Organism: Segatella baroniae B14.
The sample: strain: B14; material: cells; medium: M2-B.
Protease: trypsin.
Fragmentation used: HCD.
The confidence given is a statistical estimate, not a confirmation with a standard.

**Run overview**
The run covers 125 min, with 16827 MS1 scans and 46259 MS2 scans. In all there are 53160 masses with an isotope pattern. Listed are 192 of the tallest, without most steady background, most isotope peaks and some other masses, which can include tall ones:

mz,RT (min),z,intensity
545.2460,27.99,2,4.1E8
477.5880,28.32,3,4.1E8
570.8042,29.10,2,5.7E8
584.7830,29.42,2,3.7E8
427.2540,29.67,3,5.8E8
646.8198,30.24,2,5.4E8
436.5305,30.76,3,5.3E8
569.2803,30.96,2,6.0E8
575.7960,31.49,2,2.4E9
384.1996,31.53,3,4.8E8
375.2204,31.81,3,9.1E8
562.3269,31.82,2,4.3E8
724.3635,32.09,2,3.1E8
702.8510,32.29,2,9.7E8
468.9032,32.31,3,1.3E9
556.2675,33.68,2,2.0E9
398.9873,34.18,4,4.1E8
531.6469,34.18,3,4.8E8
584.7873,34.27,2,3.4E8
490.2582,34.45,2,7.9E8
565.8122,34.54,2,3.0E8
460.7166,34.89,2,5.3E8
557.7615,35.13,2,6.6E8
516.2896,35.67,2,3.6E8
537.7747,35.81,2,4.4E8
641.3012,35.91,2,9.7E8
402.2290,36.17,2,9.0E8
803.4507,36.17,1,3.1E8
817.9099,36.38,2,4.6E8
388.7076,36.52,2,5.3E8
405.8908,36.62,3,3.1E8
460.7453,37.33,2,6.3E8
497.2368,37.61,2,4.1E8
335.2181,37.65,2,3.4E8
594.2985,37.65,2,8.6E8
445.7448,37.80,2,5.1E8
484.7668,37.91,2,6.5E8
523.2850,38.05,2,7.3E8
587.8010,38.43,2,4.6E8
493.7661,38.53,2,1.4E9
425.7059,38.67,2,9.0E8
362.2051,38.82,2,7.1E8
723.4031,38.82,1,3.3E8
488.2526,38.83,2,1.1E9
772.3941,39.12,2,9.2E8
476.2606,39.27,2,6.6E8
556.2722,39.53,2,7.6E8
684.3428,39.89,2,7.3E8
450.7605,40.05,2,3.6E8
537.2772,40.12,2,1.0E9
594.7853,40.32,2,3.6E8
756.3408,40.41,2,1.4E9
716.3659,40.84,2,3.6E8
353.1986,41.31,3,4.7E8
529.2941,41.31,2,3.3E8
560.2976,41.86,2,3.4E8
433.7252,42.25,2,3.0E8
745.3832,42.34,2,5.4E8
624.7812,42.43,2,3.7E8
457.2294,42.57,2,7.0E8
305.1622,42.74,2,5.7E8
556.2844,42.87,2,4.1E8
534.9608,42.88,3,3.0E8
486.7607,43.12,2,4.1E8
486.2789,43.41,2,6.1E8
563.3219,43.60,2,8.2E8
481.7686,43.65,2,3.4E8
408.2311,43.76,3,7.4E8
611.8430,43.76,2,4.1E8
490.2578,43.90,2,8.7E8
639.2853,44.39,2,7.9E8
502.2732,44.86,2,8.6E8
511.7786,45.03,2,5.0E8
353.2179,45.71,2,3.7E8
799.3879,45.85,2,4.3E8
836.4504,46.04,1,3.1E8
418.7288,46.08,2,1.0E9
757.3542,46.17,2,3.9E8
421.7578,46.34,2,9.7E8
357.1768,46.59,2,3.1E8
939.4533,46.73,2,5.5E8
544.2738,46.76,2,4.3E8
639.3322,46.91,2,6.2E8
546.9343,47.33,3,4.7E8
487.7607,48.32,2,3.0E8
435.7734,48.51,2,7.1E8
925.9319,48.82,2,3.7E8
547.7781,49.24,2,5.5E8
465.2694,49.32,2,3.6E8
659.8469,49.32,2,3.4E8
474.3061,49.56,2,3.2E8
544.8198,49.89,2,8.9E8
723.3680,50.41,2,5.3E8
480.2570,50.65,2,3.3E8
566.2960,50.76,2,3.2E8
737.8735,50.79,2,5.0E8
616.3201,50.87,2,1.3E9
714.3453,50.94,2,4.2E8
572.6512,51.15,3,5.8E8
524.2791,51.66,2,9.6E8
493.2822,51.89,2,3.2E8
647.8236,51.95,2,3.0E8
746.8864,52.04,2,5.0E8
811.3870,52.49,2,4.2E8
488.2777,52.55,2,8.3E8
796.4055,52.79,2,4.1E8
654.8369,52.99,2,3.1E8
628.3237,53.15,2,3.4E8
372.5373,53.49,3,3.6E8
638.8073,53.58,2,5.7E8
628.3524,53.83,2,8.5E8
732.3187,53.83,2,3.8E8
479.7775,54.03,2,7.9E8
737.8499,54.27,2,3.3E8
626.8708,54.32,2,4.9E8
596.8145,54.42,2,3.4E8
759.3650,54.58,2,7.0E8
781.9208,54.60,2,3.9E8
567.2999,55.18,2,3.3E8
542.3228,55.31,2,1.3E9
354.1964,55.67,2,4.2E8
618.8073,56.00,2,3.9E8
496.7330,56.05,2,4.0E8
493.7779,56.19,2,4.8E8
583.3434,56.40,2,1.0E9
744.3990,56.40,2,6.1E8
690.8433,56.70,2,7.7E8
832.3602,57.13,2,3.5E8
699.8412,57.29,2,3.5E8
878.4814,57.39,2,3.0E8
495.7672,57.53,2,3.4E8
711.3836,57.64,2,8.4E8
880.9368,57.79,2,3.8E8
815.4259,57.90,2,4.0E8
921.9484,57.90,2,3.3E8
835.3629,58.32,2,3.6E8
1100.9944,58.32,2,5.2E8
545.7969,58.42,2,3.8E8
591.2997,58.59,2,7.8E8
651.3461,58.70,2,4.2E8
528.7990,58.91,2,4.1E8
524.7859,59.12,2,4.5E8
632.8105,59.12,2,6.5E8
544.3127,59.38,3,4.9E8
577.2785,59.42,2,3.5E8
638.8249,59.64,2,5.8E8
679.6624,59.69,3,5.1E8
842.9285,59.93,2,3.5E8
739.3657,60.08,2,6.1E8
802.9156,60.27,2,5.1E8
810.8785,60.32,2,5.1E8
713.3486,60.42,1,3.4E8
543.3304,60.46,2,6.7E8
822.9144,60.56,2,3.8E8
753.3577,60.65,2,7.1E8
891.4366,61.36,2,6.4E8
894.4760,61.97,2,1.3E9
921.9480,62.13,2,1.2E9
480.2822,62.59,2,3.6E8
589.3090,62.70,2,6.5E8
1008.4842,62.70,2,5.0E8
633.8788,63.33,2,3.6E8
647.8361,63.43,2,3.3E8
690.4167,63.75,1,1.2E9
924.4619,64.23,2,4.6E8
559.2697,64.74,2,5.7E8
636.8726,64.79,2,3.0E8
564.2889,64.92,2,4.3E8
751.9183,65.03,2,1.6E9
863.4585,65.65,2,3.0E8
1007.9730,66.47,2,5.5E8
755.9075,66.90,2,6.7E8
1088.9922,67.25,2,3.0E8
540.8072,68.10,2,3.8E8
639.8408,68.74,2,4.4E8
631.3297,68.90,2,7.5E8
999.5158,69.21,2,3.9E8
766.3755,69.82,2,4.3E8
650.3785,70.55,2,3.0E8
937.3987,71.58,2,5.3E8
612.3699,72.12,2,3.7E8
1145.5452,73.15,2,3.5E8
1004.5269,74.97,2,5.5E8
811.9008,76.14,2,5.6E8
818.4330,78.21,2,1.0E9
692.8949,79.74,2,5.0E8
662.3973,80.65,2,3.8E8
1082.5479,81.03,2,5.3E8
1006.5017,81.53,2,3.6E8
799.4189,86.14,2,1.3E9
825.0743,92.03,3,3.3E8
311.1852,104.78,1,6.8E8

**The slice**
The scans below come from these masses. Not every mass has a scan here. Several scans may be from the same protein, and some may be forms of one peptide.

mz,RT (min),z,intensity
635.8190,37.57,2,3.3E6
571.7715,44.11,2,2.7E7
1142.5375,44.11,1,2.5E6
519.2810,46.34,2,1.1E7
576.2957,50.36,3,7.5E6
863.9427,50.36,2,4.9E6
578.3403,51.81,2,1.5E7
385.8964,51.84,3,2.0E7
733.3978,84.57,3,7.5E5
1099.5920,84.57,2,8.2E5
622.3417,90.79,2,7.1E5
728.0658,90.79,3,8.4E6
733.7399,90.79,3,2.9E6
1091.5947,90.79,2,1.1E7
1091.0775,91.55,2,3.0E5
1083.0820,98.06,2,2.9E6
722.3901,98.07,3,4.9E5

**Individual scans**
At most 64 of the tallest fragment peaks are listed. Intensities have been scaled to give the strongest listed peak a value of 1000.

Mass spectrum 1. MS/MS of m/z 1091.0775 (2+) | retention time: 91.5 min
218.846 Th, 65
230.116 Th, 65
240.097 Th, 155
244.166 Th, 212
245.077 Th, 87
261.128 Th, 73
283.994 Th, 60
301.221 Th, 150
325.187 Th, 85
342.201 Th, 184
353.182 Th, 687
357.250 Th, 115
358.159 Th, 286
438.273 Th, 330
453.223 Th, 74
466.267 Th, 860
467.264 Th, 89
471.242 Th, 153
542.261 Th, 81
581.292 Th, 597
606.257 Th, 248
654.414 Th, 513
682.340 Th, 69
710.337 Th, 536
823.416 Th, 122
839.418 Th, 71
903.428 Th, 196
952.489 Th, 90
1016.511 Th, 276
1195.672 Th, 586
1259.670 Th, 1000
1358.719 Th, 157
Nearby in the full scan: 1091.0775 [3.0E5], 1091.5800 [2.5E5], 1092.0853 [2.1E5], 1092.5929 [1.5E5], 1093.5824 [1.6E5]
Assigned peaks: b2 (240.097), y2 (244.166), internal-DE (245.077), a3 (325.187), internal-LID (342.201), b3 (353.182), y3 (357.250), internal-IDE (358.159), a4 (438.273), b4 (466.267), internal-LIDE (471.242), b5 (581.292), internal-PVM[Oxidation]FD (606.257), y6 (654.414), a6 (682.340), b6 (710.337), b7 (823.416), y11-CH4SO (1195.672), y11 (1259.670), y12 (1358.719)
Hits:
1. [Gln->pyro-Glu]-QQLIDELVPVM[Oxidation]FDPTVLPK, 0.99
Protein: Peptidase family M49 (PBR_0117, D8DXT4, Segatella baroniae)

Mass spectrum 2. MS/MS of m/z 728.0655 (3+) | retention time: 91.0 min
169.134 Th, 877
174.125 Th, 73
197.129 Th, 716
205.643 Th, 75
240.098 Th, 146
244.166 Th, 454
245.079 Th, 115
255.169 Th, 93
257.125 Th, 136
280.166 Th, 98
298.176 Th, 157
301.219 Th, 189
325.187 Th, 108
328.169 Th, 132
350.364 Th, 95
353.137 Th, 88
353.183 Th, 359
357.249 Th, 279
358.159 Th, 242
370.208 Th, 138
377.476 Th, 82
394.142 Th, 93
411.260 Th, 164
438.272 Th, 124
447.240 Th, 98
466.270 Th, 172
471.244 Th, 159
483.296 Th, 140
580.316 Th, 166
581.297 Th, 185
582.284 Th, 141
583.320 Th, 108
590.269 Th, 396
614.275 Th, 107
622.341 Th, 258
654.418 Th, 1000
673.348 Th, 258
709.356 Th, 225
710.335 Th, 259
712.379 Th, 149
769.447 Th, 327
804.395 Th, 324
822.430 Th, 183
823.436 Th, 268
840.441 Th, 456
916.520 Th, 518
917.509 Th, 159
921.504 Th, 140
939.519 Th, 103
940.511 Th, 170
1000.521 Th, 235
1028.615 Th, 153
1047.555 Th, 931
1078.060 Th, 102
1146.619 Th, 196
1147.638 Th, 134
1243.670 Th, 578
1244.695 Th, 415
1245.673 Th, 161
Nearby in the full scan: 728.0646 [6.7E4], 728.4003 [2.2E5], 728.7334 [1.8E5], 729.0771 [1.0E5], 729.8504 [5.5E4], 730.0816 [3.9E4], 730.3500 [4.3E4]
Relative to scan 1, this peptide measures about 1.03 Da heavier. Shared peaks include that scan's y2, y3 and y6.
Assigned peaks: internal-VP-CO (169.134), internal-VP (197.129), b2-NH3 (240.098), y2 (244.166), internal-DE (245.079), b2 (257.125), internal-PTV-H2O (280.166), internal-PTV (298.176), internal-PVM (328.169), b3-NH3 (353.183), y3 (357.249), internal-IDE (358.159), b3 (370.208), internal-MFD (394.142), internal-PTVL (411.260), b4-NH3 (466.270), internal-LIDE (471.244), b4 (483.296), b5-NH3 (581.297), internal-PVMFD (590.269), y11^2+ (622.341), y6 (654.418), b6-H2O (709.356), b6-NH3 (710.335), y7 (769.447), b7-H2O (822.430), b7 (840.441), y8 (916.520), b8-H2O (921.504), b8 (939.519), y9 (1047.555), y10 (1146.619), y11 (1243.670)
Hits:
1. QQLIDELVPVMFDPTVLPK, 0.99
Protein: Peptidase family M49 (PBR_0117, D8DXT4, Segatella baroniae)

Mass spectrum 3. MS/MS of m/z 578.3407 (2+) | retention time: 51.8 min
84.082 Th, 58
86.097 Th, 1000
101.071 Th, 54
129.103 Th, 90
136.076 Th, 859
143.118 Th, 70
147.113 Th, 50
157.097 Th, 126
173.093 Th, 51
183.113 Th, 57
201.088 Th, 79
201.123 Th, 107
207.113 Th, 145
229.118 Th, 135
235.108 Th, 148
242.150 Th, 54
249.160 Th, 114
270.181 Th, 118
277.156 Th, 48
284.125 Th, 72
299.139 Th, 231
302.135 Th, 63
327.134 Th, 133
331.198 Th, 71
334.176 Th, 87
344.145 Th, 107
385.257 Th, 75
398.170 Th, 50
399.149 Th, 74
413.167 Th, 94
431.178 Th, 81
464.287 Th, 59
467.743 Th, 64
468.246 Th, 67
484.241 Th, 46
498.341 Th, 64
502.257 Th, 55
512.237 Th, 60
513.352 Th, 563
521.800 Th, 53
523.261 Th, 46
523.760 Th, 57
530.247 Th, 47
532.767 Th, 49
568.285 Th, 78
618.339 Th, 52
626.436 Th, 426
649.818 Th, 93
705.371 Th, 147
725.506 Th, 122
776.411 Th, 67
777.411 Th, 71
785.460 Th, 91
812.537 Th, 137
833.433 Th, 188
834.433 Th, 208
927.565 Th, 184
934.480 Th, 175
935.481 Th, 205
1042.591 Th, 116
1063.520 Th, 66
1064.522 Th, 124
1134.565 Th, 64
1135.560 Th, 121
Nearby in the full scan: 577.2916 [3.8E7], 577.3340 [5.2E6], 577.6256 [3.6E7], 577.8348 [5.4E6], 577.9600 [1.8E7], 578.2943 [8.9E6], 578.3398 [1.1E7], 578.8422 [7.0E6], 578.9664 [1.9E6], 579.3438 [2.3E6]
Assigned peaks: imm(K-NH3) (84.082), imm(L/I) (86.097), y1-H2O (129.103), y1 (147.113), a2 (201.123), b2 (229.118), internal-DSV-H2O (284.125), internal-DSV (302.135), b3 (344.145), b4-H2O (413.167), b4 (431.178), y8^2+ (464.287), b5-H2O (512.237), y4 (513.352), y9^2+ (521.800), b5 (530.247), y5 (626.436), y6 (725.506), y7 (812.537), y8 (927.565), y9 (1042.591)
Hits:
1. LDDSVLPLRK, 0.99
Protein: Peptidase family M49 (PBR_0117, D8DXT4, Segatella baroniae)
Probable co-eluting peptide: VGLYYAETGASMRPSK [z=3] - b2 (157.097), b3 (270.181), y3 (331.198), y5 (618.339), y6 (705.371), y7 (776.411), y8 (833.433), y9 (934.480), y10 (1063.520), y11 (1134.565)

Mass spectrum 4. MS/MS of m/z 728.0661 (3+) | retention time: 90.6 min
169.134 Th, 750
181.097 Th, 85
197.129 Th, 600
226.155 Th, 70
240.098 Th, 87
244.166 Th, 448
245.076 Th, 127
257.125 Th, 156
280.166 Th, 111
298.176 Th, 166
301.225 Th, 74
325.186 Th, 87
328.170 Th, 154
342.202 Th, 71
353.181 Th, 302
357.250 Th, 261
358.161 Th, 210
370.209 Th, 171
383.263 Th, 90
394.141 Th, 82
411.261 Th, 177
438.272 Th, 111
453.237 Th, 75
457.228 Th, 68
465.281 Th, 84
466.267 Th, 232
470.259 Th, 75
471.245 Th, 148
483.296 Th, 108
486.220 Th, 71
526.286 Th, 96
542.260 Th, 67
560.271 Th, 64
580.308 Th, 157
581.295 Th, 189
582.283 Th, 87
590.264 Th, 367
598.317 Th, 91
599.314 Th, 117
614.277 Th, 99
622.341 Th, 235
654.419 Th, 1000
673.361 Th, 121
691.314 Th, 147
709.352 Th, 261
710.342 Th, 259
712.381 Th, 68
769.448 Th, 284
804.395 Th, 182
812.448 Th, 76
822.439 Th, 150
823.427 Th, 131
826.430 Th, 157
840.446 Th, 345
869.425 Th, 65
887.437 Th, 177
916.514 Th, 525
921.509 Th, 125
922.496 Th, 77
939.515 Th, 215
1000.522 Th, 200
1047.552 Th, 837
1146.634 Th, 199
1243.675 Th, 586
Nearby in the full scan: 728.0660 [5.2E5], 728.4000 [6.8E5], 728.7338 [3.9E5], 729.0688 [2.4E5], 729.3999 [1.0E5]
Same precursor as scan 2 and at about the same time. Recurring here: that scan's y3, y6, y7, y8, y9, y10, y11 and y11^2+.
Assigned peaks: internal-VP-CO (169.134), internal-VP (197.129), y2-H2O (226.155), b2-NH3 (240.098), y2 (244.166), internal-DE (245.076), b2 (257.125), internal-PTV-H2O (280.166), internal-PTV (298.176), internal-PVM (328.170), internal-LID (342.202), b3-NH3 (353.181), y3 (357.250), internal-IDE (358.161), b3 (370.209), internal-MFD (394.141), internal-PTVL (411.261), internal-DELV (457.228), b4-H2O (465.281), b4-NH3 (466.267), internal-QLID (470.259), internal-LIDE (471.245), b4 (483.296), b5-H2O (580.308), b5-NH3 (581.295), internal-PVMFD (590.264), b5 (598.317), y11^2+ (622.341), y6 (654.419), b6-H2O (709.352), b6-NH3 (710.342), y7 (769.448), a7 (812.448), b7-H2O (822.439), b7-NH3 (823.427), b7 (840.446), y8 (916.514), b8-H2O (921.509), b8-NH3 (922.496), b8 (939.515), y9 (1047.552), y10 (1146.634), y11 (1243.675)
Hits:
1. QQLIDELVPVMFDPTVLPK, 0.99
Protein: Peptidase family M49 (PBR_0117, D8DXT4, Segatella baroniae)

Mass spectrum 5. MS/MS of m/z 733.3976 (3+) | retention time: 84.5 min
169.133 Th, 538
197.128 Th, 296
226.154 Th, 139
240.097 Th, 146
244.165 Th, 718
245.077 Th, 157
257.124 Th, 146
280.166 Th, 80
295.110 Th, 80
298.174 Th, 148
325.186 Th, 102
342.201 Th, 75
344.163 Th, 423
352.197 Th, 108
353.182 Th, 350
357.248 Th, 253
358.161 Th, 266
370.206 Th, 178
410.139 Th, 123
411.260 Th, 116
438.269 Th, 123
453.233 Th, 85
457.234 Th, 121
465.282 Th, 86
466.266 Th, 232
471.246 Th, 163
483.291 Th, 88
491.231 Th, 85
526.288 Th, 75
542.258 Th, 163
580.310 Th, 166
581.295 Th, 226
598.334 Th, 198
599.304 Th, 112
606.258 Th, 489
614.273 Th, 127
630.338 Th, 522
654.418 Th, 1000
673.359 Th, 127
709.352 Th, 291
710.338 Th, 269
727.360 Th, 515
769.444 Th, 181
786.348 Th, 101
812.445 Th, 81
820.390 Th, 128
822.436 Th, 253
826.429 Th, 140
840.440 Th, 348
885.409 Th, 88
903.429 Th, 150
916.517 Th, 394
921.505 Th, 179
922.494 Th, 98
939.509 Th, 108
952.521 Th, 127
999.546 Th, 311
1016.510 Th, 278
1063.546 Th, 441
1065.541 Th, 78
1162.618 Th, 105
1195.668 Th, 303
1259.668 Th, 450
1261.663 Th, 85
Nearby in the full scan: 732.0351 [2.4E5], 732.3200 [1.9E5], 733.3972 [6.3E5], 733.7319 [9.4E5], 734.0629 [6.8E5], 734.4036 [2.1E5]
Against scan 4, this peptide measures about 15.99 Da heavier. Recurring here: that scan's b4, b7, b8, y2, y3, y6, y7 and y8. Moved by the same mass, divided by the ion's charge: that scan's y9 to 1063.546, y10 to 1162.618, y11 to 1259.668, y11^2+ to 630.338.
Assigned peaks: internal-VP-CO (169.133), internal-VP (197.128), y2-H2O (226.154), b2-NH3 (240.097), y2 (244.165), internal-DE (245.077), b2 (257.124), internal-PTV-H2O (280.166), internal-M[Oxidation]F (295.110), internal-PTV (298.174), internal-LID (342.201), internal-PVM[Oxidation] (344.163), b3-H2O (352.197), b3-NH3 (353.182), y3 (357.248), internal-IDE (358.161), b3 (370.206), internal-M[Oxidation]FD (410.139), internal-PTVL (411.260), b4-H2O (465.282), b4-NH3 (466.266), internal-LIDE (471.246), b4 (483.291), internal-PVM[Oxidation]F (491.231), b5-H2O (580.310), b5-NH3 (581.295), internal-PVM[Oxidation]FD (606.258), y11^2+ (630.338), y6 (654.418), b6-H2O (709.352), b6-NH3 (710.338), b6 (727.360), y7 (769.444), a7 (812.445), b7-H2O (822.436), b7 (840.440), y8 (916.517), b8-H2O (921.505), b8-NH3 (922.494), b8 (939.509), y9-CH4SO (999.546), y9 (1063.546), y10 (1162.618), y11-CH4SO (1195.668), y11 (1259.668)
Hits:
1. QQLIDELVPVM[Oxidation]FDPTVLPK, 0.99
Protein: Peptidase family M49 (PBR_0117, D8DXT4, Segatella baroniae)

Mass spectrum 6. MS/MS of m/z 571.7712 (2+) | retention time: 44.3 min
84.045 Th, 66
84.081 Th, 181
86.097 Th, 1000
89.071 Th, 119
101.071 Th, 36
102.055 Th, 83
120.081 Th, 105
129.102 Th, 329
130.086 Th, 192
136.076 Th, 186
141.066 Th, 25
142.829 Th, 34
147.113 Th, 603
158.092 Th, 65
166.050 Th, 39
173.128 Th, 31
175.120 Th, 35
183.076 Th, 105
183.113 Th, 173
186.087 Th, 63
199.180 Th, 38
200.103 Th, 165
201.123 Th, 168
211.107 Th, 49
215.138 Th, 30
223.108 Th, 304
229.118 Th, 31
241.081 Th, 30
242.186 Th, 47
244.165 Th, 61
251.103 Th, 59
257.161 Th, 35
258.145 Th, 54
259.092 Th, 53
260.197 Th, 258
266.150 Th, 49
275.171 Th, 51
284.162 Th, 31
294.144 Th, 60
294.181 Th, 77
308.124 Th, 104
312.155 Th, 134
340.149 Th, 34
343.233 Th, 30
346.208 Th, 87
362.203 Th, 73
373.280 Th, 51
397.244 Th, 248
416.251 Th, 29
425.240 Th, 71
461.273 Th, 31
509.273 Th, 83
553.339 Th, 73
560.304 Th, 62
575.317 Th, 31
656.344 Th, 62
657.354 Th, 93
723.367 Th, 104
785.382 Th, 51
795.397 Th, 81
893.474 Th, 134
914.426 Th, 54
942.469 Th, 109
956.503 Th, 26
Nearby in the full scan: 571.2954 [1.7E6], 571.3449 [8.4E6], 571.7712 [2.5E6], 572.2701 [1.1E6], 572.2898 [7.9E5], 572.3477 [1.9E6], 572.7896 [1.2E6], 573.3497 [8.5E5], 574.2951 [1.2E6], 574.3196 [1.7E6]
Assigned peaks: imm(E-H2O) (84.045), imm(K-NH3) (84.081), imm(Q) (101.071), a1 (102.055), imm(F) (120.081), y1-H2O (129.102), y1-NH3 (130.086), imm(Y) (136.076), y1 (147.113), a2 (201.123), b2-H2O (211.107), b2 (229.118), y2-H2O (257.161), y2-NH3 (258.145), y2 (275.171), b3-H2O (340.149), y3 (346.208), y4 (509.273), y5 (656.344), y6 (785.382), y7 (914.426)
Hits:
1. EVEEFYAQK, 0.99
Protein: Peptidase family M49 (PBR_0117, D8DXT4, Segatella baroniae)

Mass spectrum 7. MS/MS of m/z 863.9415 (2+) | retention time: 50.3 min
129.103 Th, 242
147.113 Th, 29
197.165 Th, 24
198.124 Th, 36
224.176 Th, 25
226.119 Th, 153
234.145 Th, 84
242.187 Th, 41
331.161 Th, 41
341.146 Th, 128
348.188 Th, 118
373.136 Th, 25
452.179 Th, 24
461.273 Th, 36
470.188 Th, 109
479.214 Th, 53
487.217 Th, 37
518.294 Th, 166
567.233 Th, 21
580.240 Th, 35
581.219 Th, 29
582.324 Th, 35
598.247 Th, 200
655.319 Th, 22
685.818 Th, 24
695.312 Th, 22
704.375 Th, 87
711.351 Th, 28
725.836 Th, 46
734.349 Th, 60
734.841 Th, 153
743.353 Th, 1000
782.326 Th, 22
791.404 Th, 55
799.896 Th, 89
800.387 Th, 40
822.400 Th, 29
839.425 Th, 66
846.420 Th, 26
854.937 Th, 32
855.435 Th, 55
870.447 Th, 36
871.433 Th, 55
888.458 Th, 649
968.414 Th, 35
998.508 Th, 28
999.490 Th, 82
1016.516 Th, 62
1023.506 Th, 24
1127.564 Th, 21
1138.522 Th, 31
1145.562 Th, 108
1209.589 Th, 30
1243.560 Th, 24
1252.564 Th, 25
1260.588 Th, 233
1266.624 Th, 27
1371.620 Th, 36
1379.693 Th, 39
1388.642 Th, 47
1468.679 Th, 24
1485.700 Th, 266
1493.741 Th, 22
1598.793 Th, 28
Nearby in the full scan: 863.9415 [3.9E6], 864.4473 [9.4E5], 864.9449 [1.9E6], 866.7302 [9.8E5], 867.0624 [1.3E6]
Assigned peaks: y1-H2O (129.103), y1 (147.113), internal-PQ-CO (198.124), b2-H2O (224.176), internal-PQ (226.119), y2 (234.145), b2 (242.187), y3-NH3 (331.161), internal-PQD (341.146), y3 (348.188), internal-QDE (373.136), y4 (461.273), internal-PQDE (470.188), y5 (518.294), b5 (582.324), internal-PQDEQ (598.247), internal-PSWGLN (655.319), y12-H2O^2+ (685.818), y6 (704.375), y13-H2O^2+ (734.349), y13-NH3^2+ (734.841), y13^2+ (743.353), y7 (791.404), y14^2+ (799.896), b7-NH3 (822.400), b7 (839.425), parent-H2O^2+ (854.937), parent-NH3^2+ (855.435), y8-H2O (870.447), y8-NH3 (871.433), y8 (888.458), y9-H2O (998.508), y9-NH3 (999.490), y9 (1016.516), b9 (1023.506), y10 (1145.562), b10 (1209.589), y11-NH3 (1243.560), y11 (1260.588), b11 (1266.624), y12-NH3 (1371.620), b12 (1379.693), y12 (1388.642), y13-NH3 (1468.679), y13 (1485.700), b13 (1493.741), y14 (1598.793)
Hits:
1. KLPQDEQPSWGLNSK, 0.99
Protein: Peptidase family M49 (PBR_0117, D8DXT4, Segatella baroniae)

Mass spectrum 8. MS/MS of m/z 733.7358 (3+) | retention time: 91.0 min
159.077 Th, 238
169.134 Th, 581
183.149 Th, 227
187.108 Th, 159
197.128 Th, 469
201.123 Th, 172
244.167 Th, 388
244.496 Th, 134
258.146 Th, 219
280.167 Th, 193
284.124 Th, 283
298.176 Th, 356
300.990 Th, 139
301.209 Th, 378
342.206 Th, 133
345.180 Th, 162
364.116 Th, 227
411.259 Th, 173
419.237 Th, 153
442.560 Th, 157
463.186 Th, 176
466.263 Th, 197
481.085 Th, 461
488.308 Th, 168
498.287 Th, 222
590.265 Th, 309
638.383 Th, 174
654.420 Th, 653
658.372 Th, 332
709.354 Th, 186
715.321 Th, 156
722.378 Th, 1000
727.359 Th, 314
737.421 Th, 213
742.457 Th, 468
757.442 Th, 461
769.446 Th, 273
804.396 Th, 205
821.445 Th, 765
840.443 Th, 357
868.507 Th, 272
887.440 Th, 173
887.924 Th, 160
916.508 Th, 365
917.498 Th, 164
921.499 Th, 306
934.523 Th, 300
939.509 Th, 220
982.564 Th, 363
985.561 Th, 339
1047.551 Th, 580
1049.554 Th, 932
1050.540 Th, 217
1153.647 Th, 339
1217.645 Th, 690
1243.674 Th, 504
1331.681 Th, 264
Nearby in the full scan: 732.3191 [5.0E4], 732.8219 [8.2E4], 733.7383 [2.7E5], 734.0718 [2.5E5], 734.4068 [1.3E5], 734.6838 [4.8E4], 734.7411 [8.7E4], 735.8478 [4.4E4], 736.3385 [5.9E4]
Assigned peaks: y2 (244.167), b4-NH3 (466.263), y6 (654.420), b6-H2O (709.354), b6 (727.359), y7 (769.446), b7 (840.443), y8 (916.508), b8-H2O (921.499), b8 (939.509)
Hits:
1. QQLIDELVPVM[Oxidation]FDPTVLPK picked at isotope +1, 0.45
2. QQLIDELVP[Oxidation]VMFDPTVLPK picked at isotope +1, 0.40
The site of the modification is ambiguous.
Protein: Peptidase family M49 (PBR_0117, D8DXT4, Segatella baroniae)

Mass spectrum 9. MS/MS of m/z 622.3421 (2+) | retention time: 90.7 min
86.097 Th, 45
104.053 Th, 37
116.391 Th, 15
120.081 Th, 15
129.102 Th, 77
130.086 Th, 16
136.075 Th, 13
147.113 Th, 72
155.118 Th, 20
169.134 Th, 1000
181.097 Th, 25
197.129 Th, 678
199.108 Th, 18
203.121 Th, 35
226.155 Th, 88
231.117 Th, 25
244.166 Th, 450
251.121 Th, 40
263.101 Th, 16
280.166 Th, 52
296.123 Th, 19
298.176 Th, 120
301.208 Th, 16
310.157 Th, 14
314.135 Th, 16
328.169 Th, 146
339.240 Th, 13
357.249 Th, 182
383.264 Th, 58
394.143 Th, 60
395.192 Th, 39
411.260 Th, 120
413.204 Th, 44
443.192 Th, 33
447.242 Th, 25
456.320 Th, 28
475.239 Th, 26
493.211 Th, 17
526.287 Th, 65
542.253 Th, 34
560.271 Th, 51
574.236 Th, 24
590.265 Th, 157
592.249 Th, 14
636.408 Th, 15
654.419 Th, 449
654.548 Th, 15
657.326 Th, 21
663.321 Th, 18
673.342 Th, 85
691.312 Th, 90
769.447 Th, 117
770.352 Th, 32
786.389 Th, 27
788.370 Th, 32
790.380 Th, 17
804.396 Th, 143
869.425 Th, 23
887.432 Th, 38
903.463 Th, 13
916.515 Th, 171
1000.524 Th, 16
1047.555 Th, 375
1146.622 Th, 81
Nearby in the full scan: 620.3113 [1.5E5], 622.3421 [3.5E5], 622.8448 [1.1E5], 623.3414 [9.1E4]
Against scan 2, this peptide measures about 938.51 Da lighter. The two peak together, so the shorter may have broken off the longer in the ion source. Shared peaks include scan 2's y2, y3, y6, y7, y8, y9 and y10.
Assigned peaks: imm(L/I) (86.097), imm(M) (104.053), imm(F) (120.081), y1-H2O (129.102), y1-NH3 (130.086), y1 (147.113), a2 (169.134), internal-PT-H2O (181.097), b2 (197.129), internal-PT (199.108), internal-VM-CO (203.121), y2-H2O (226.155), internal-VM (231.117), y2 (244.166), internal-FD (263.101), internal-PTV-H2O (280.166), internal-DPT-H2O (296.123), internal-PTV (298.176), b3-H2O (310.157), internal-DPT (314.135), b3 (328.169), y3-H2O (339.240), y3 (357.249), internal-MFD (394.143), internal-PTVL (411.260), internal-DPTV (413.204), a4 (447.242), y4 (456.320), b4 (475.239), internal-VMFD (493.211), b5 (590.265), y6-H2O (636.408), y6 (654.419), y7 (769.447), b7-H2O (770.352), b7 (788.370), b8-H2O (869.425), b8 (887.432), y8 (916.515), b9 (1000.524), y9 (1047.555), y10 (1146.622)
Hits:
1. PVMFDPTVLPK, 0.99
Protein: Peptidase family M49 (PBR_0117, D8DXT4, Segatella baroniae)

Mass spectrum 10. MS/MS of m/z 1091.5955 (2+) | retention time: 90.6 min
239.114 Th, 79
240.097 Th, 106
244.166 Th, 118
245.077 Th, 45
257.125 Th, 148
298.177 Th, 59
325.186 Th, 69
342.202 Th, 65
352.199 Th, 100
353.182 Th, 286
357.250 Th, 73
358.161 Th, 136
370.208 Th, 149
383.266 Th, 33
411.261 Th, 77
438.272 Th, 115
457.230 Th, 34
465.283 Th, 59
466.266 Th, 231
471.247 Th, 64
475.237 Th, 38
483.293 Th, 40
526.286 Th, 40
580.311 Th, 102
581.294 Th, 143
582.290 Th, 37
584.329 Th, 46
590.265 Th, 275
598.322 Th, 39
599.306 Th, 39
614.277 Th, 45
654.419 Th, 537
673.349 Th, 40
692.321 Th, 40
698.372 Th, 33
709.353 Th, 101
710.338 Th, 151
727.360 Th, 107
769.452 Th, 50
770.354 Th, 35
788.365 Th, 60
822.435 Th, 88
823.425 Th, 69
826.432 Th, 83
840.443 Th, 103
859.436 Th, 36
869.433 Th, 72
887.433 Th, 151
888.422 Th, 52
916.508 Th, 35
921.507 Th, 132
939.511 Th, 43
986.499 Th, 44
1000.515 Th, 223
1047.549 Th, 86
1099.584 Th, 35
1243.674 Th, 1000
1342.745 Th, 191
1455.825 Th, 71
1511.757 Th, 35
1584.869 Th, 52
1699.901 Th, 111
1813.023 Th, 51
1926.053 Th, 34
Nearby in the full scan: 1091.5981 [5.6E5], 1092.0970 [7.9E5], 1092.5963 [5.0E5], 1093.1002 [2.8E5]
The same neutral mass as scan 4, in a different charge state and at about the same time. Recurring here: scan 4's b8, y2, y3, y6, y7, y8, y9 and y11.
Assigned peaks: b2-H2O (239.114), b2-NH3 (240.097), y2 (244.166), internal-DE (245.077), b2 (257.125), internal-PTV (298.177), internal-LID (342.202), b3-H2O (352.199), b3-NH3 (353.182), y3 (357.250), internal-IDE (358.161), b3 (370.208), internal-PTVL (411.261), internal-DELV (457.230), b4-H2O (465.283), b4-NH3 (466.266), internal-LIDE (471.247), internal-PVMF (475.237), b4 (483.293), b5-H2O (580.311), b5-NH3 (581.294), internal-PVMFD (590.265), b5 (598.322), y6 (654.419), b6-H2O (709.353), b6-NH3 (710.338), b6 (727.360), y7 (769.452), b7-H2O (822.435), b7-NH3 (823.425), b7 (840.443), y8 (916.508), b8-H2O (921.507), b8 (939.511), y9 (1047.549), y11 (1243.674), y12 (1342.745), y13 (1455.825), b13-NH3 (1511.757), y14 (1584.869), y15 (1699.901), y17 (1926.053)
Hits:
1. QQLIDELVPVMFDPTVLPK, 0.99
Protein: Peptidase family M49 (PBR_0117, D8DXT4, Segatella baroniae)

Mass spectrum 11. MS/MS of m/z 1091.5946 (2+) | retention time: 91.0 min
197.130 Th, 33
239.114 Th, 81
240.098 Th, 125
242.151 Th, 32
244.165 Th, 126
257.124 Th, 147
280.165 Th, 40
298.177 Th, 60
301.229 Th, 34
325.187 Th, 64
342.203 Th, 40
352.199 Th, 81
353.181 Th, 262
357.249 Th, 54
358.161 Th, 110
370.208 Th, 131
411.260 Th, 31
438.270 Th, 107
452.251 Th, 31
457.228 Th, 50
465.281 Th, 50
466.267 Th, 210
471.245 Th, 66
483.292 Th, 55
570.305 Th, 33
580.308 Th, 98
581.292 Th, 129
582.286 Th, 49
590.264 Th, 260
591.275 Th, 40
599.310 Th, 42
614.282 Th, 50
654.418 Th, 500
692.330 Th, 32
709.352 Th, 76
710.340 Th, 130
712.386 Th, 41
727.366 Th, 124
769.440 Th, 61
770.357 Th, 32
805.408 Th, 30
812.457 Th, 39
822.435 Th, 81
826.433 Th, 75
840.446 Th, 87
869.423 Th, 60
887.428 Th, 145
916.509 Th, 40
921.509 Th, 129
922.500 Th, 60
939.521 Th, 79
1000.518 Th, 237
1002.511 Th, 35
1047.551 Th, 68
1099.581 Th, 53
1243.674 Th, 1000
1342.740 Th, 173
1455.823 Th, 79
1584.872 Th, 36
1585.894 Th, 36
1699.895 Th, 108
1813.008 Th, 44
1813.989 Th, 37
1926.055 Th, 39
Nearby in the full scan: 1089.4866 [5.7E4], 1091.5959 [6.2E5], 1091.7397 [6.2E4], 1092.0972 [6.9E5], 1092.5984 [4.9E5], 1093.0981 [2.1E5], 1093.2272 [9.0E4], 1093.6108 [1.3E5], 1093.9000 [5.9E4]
Same neutral mass as scan 2, at another charge and at about the same time. Shared peaks include that scan's b8, y2, y3, y6, y7, y8, y9 and y11.
Assigned peaks: internal-VP (197.130), b2-H2O (239.114), b2-NH3 (240.098), internal-QL (242.151), y2 (244.165), b2 (257.124), internal-PTV-H2O (280.165), internal-PTV (298.177), internal-LID (342.203), b3-H2O (352.199), b3-NH3 (353.181), y3 (357.249), internal-IDE (358.161), b3 (370.208), internal-PTVL (411.260), internal-DELV (457.228), b4-H2O (465.281), b4-NH3 (466.267), internal-LIDE (471.245), b4 (483.292), b5-H2O (580.308), b5-NH3 (581.292), internal-PVMFD (590.264), y6 (654.418), b6-H2O (709.352), b6-NH3 (710.340), b6 (727.366), y7 (769.440), b7-H2O (822.435), b7 (840.446), y8 (916.509), b8-H2O (921.509), b8 (939.521), y9 (1047.551), y11 (1243.674), y12 (1342.740), y13 (1455.823), y14 (1584.872), y15 (1699.895), y17 (1926.055)
Hits:
1. QQLIDELVPVMFDPTVLPK, 0.99
Protein: Peptidase family M49 (PBR_0117, D8DXT4, Segatella baroniae)

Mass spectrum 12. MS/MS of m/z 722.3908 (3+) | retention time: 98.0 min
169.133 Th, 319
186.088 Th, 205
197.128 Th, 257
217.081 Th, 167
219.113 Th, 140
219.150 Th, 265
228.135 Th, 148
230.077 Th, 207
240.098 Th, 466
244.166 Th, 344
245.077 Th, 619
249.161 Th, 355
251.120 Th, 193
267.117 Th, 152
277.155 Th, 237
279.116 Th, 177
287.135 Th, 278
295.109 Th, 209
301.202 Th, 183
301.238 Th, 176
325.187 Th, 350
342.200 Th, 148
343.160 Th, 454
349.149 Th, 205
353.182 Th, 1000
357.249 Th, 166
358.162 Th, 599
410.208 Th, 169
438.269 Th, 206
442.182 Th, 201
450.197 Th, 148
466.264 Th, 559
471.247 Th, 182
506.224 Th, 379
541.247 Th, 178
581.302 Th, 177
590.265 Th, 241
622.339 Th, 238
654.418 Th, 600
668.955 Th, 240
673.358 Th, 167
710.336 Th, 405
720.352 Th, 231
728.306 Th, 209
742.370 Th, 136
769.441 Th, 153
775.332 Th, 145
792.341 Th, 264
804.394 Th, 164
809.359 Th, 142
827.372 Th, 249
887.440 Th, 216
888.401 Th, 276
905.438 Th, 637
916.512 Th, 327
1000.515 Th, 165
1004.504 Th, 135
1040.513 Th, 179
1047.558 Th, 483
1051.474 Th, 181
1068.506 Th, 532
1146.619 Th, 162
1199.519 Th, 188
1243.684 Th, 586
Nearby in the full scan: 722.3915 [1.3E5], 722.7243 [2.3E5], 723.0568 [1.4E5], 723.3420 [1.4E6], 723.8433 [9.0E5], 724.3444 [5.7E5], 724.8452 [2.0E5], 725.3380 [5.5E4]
Compared with scan 1, this peptide measures about 15.99 Da lighter. Recurring here: scan 1's b2, b3, b4, b5, b6, y2, y3 and y6. Shifted by that mass: scan 1's y11 to 1243.684.
Assigned peaks: b2 (240.098), y2 (244.166), a3 (325.187), internal-LID (342.200), b3 (353.182), y3 (357.249), internal-IDE (358.162), a4 (438.269), b4 (466.264), internal-LIDE (471.247), b5 (581.302), internal-PVMFD (590.265), y11^2+ (622.339), y6 (654.418), b6 (710.336), y7 (769.441), y8 (916.512), y9 (1047.558), y10 (1146.619), y11 (1243.684)
Hits:
1. [Gln->pyro-Glu]-QQLIDELVPVMFDPTVLPK, 0.99
Protein: Peptidase family M49 (PBR_0117, D8DXT4, Segatella baroniae)

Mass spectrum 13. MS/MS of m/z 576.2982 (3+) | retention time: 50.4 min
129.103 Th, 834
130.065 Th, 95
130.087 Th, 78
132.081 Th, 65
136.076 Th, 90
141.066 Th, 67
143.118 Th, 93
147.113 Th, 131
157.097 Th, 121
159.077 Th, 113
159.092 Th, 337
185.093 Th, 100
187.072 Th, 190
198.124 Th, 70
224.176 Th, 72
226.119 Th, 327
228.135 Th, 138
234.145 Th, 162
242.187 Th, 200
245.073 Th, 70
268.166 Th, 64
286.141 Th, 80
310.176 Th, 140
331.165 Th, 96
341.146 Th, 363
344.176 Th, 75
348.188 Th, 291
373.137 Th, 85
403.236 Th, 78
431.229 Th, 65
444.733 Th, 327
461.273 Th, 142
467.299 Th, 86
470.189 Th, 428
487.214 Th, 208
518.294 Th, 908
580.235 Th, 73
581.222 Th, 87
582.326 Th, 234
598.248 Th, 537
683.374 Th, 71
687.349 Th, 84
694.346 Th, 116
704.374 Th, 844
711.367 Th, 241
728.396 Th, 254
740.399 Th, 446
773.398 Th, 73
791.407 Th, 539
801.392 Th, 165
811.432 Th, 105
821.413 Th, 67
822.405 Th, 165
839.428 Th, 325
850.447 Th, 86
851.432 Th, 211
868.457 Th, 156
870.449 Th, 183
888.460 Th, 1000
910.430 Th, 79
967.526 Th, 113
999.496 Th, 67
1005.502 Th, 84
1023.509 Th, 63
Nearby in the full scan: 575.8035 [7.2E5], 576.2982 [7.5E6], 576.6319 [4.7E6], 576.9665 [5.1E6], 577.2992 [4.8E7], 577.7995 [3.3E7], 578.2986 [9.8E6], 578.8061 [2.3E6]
Same neutral mass as scan 7, in a different charge state and at about the same time. Shared peaks include that scan's y1, y2, y3, y4, y5, y6, y7 and y8.
Assigned peaks: y1-H2O (129.103), y1-NH3 (130.087), y1 (147.113), internal-PS-CO (157.097), imm(W) (159.092), internal-PS (185.093), internal-PQ-CO (198.124), b2-H2O (224.176), internal-PQ (226.119), internal-LN (228.135), y2 (234.145), b2 (242.187), y3-NH3 (331.165), internal-PQD (341.146), y6-NH3^2+ (344.176), y3 (348.188), internal-QDE (373.137), y8^2+ (444.733), y4 (461.273), b4 (467.299), internal-PQDE (470.189), y5 (518.294), b5 (582.326), internal-PQDEQ (598.248), a6 (683.374), y6-NH3 (687.349), b6-NH3 (694.346), y6 (704.374), b6 (711.367), y7-H2O (773.398), y7 (791.407), a7 (811.432), b7-H2O (821.413), b7-NH3 (822.405), b7 (839.428), y8-H2O (870.449), y8 (888.460), y9-NH3 (999.496), b9-H2O (1005.502), b9 (1023.509)
Hits:
1. KLPQDEQPSWGLNSK, 0.99
Protein: Peptidase family M49 (PBR_0117, D8DXT4, Segatella baroniae)

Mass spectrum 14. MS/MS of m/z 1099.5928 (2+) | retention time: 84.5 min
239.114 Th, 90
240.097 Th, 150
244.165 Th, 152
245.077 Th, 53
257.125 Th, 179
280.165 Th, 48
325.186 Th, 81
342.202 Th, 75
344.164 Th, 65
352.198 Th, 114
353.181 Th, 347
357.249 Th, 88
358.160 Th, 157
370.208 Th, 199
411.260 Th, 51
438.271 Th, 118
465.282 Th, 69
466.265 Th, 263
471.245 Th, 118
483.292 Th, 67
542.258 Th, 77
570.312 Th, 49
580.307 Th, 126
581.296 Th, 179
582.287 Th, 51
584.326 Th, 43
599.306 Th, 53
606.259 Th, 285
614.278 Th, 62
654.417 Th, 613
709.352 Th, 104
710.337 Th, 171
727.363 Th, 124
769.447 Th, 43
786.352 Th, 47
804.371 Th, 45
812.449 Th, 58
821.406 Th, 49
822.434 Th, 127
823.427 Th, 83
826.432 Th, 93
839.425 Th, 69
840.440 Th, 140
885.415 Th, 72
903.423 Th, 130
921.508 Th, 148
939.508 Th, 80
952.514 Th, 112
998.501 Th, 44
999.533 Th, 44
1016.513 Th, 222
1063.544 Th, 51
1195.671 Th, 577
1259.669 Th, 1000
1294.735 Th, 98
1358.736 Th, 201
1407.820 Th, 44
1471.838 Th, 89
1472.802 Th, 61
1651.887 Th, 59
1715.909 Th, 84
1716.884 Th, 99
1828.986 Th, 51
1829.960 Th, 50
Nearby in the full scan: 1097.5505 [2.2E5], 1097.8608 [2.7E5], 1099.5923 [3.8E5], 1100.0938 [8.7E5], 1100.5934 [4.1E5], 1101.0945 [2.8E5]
The same neutral mass as scan 5, at another charge and at about the same time. Recurring here: that scan's b7, b8, y2, y3, y6, y7, y9 and y11.
Assigned peaks: b2-H2O (239.114), b2-NH3 (240.097), y2 (244.165), internal-DE (245.077), b2 (257.125), internal-LID (342.202), internal-PVM[Oxidation] (344.164), b3-H2O (352.198), b3-NH3 (353.181), y3 (357.249), internal-IDE (358.160), b3 (370.208), internal-PTVL (411.260), b4-H2O (465.282), b4-NH3 (466.265), internal-LIDE (471.245), b4 (483.292), b5-H2O (580.307), b5-NH3 (581.296), internal-PVM[Oxidation]FD (606.259), y6 (654.417), b6-H2O (709.352), b6-NH3 (710.337), b6 (727.363), y7 (769.447), a7 (812.449), b7-H2O (822.434), b7-NH3 (823.427), b7 (840.440), b8-H2O (921.508), b8 (939.508), y9 (1063.544), y11-CH4SO (1195.671), y11 (1259.669), y12-CH4SO (1294.735), y12 (1358.736), y13-CH4SO (1407.820), y15-CH4SO (1651.887), y15 (1715.909), y16 (1828.986)
Hits:
1. QQLIDELVPVM[Oxidation]FDPTVLPK, 0.99
Protein: Peptidase family M49 (PBR_0117, D8DXT4, Segatella baroniae)

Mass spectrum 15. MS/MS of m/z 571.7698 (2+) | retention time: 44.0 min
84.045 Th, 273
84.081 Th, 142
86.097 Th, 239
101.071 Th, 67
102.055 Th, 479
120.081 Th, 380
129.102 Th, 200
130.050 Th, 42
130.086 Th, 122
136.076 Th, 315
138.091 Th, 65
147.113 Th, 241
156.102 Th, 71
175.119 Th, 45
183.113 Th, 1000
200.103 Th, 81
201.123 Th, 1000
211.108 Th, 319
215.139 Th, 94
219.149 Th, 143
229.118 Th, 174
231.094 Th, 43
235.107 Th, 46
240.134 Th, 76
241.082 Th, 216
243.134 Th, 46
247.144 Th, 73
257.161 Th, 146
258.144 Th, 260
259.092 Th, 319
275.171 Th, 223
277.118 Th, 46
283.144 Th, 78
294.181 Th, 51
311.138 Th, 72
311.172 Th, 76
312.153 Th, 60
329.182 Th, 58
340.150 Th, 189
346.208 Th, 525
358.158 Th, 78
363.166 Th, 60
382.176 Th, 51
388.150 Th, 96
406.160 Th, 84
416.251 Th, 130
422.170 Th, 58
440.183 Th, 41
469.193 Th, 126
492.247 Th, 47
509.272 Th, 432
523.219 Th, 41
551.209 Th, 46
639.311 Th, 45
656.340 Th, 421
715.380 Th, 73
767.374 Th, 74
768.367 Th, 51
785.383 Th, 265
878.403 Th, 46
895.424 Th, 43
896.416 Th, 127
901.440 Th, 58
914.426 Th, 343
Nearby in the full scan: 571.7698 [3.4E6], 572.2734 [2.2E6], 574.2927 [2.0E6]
Same precursor as scan 6 and at about the same time. Shared peaks include scan 6's b2, y1, y2, y3, y4, y5, y6 and y7.
Assigned peaks: imm(E-H2O) (84.045), imm(K-NH3) (84.081), imm(Q) (101.071), a1 (102.055), imm(F) (120.081), y1-H2O (129.102), y1-NH3 (130.086), imm(Y) (136.076), y1 (147.113), internal-AQ (200.103), a2 (201.123), b2-H2O (211.108), b2 (229.118), internal-YA (235.107), internal-EE-H2O (241.082), y2-H2O (257.161), y2-NH3 (258.144), internal-EE (259.092), y2 (275.171), internal-EF (277.118), internal-FY-CO (283.144), internal-FY (311.138), y3-NH3 (329.182), b3-H2O (340.150), y3 (346.208), b3 (358.158), internal-YAQ (363.166), internal-FYA (382.176), internal-EEF-H2O (388.150), internal-EEF (406.160), internal-EFY-H2O (422.170), internal-EFY (440.183), b4-H2O (469.193), y4-NH3 (492.247), y4 (509.272), y5-NH3 (639.311), y5 (656.340), y6-H2O (767.374), y6 (785.383), y7-H2O (896.416), y7 (914.426)
Hits:
1. EVEEFYAQK, 0.99
Protein: Peptidase family M49 (PBR_0117, D8DXT4, Segatella baroniae)

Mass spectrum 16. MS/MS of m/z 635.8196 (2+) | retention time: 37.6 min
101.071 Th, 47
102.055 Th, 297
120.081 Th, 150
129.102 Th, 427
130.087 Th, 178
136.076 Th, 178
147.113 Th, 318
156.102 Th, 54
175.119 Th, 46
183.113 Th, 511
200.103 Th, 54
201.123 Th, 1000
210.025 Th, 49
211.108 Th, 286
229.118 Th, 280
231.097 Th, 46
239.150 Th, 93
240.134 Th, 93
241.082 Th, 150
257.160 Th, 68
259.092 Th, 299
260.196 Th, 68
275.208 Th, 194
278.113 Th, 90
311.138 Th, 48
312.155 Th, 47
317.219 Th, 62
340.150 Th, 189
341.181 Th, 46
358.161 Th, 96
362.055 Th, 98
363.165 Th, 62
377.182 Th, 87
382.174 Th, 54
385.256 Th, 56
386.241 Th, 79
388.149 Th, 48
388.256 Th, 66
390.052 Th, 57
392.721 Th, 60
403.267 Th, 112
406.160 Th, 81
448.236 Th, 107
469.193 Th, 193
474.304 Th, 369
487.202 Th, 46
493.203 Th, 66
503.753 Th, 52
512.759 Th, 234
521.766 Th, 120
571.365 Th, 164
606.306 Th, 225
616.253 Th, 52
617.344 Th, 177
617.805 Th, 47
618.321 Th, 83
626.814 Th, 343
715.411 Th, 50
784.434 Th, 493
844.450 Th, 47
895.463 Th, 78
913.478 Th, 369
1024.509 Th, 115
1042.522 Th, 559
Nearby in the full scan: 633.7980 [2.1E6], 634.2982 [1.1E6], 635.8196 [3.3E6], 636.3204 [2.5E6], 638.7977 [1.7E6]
Relative to scan 6, this peptide measures about 128.10 Da heavier. The peaks in common include scan 6's b2 and y1. Moved by the same mass: scan 6's y2 to 403.267 (y3 here), y3 to 474.304 (y4 here), y5 to 784.434 (y6 here), y6 to 913.478 (y7 here), y7 to 1042.522 (y8 here).
Assigned peaks: imm(Q) (101.071), a1 (102.055), imm(F) (120.081), y1-H2O (129.102), y1-NH3 (130.087), imm(Y) (136.076), y1 (147.113), internal-AQ (200.103), a2 (201.123), b2-H2O (211.108), b2 (229.118), internal-EE-CO (231.097), internal-EE-H2O (241.082), internal-QK (257.160), internal-EE (259.092), y2 (275.208), internal-FY (311.138), b3-H2O (340.150), b3 (358.161), internal-YAQ (363.165), internal-FYA (382.174), y3-H2O (385.256), y3-NH3 (386.241), internal-EEF-H2O (388.149), y6^2+ (392.721), y3 (403.267), internal-EEF (406.160), y7-H2O^2+ (448.236), b4-H2O (469.193), y4 (474.304), b4 (487.202), y8-H2O^2+ (512.759), y8^2+ (521.766), parent-H2O^2+ (626.814), y6 (784.434), y7-H2O (895.463), y7 (913.478), y8-H2O (1024.509), y8 (1042.522)
Hits:
1. EVEEFYAQKK, 0.99
Protein: Peptidase family M49 (PBR_0117, D8DXT4, Segatella baroniae)

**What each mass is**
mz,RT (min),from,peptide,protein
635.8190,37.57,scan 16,EVEEFYAQKK,Peptidase family M49 (D8DXT4)
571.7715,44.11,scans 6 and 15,EVEEFYAQK,Peptidase family M49 (D8DXT4)
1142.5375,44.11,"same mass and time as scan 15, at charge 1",EVEEFYAQK,Peptidase family M49 (D8DXT4)
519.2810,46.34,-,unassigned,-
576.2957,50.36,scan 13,KLPQDEQPSWGLNSK,Peptidase family M49 (D8DXT4)
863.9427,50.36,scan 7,KLPQDEQPSWGLNSK,Peptidase family M49 (D8DXT4)
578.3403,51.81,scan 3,LDDSVLPLRK,Peptidase family M49 (D8DXT4)
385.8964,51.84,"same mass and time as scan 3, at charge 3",LDDSVLPLRK,Peptidase family M49 (D8DXT4)
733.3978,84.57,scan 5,QQLIDELVPVM[Oxidation]FDPTVLPK,Peptidase family M49 (D8DXT4)
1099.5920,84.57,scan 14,QQLIDELVPVM[Oxidation]FDPTVLPK,Peptidase family M49 (D8DXT4)
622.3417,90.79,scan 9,PVMFDPTVLPK,Peptidase family M49 (D8DXT4)
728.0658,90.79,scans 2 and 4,QQLIDELVPVMFDPTVLPK,Peptidase family M49 (D8DXT4)
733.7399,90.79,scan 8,QQLIDELVPVM[Oxidation]FDPTVLPK picked at isotope +1 (site uncertain),Peptidase family M49 (D8DXT4)
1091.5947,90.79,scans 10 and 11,QQLIDELVPVMFDPTVLPK,Peptidase family M49 (D8DXT4)
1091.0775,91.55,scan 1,[Gln->pyro-Glu]-QQLIDELVPVM[Oxidation]FDPTVLPK,Peptidase family M49 (D8DXT4)
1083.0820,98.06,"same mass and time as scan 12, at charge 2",[Gln->pyro-Glu]-QQLIDELVPVMFDPTVLPK,Peptidase family M49 (D8DXT4)
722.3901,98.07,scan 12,[Gln->pyro-Glu]-QQLIDELVPVMFDPTVLPK,Peptidase family M49 (D8DXT4)

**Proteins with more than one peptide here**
- Scans 1, 2, 3, 4, 5, 6, 7, 8, 9, 10, 11, 12, 13, 14, 15 and 16: 6 peptides of Peptidase family M49 (PBR_0117, D8DXT4, Segatella baroniae). These scans cover residues 126-135, 140-158 and 184-207 of its 652 residues.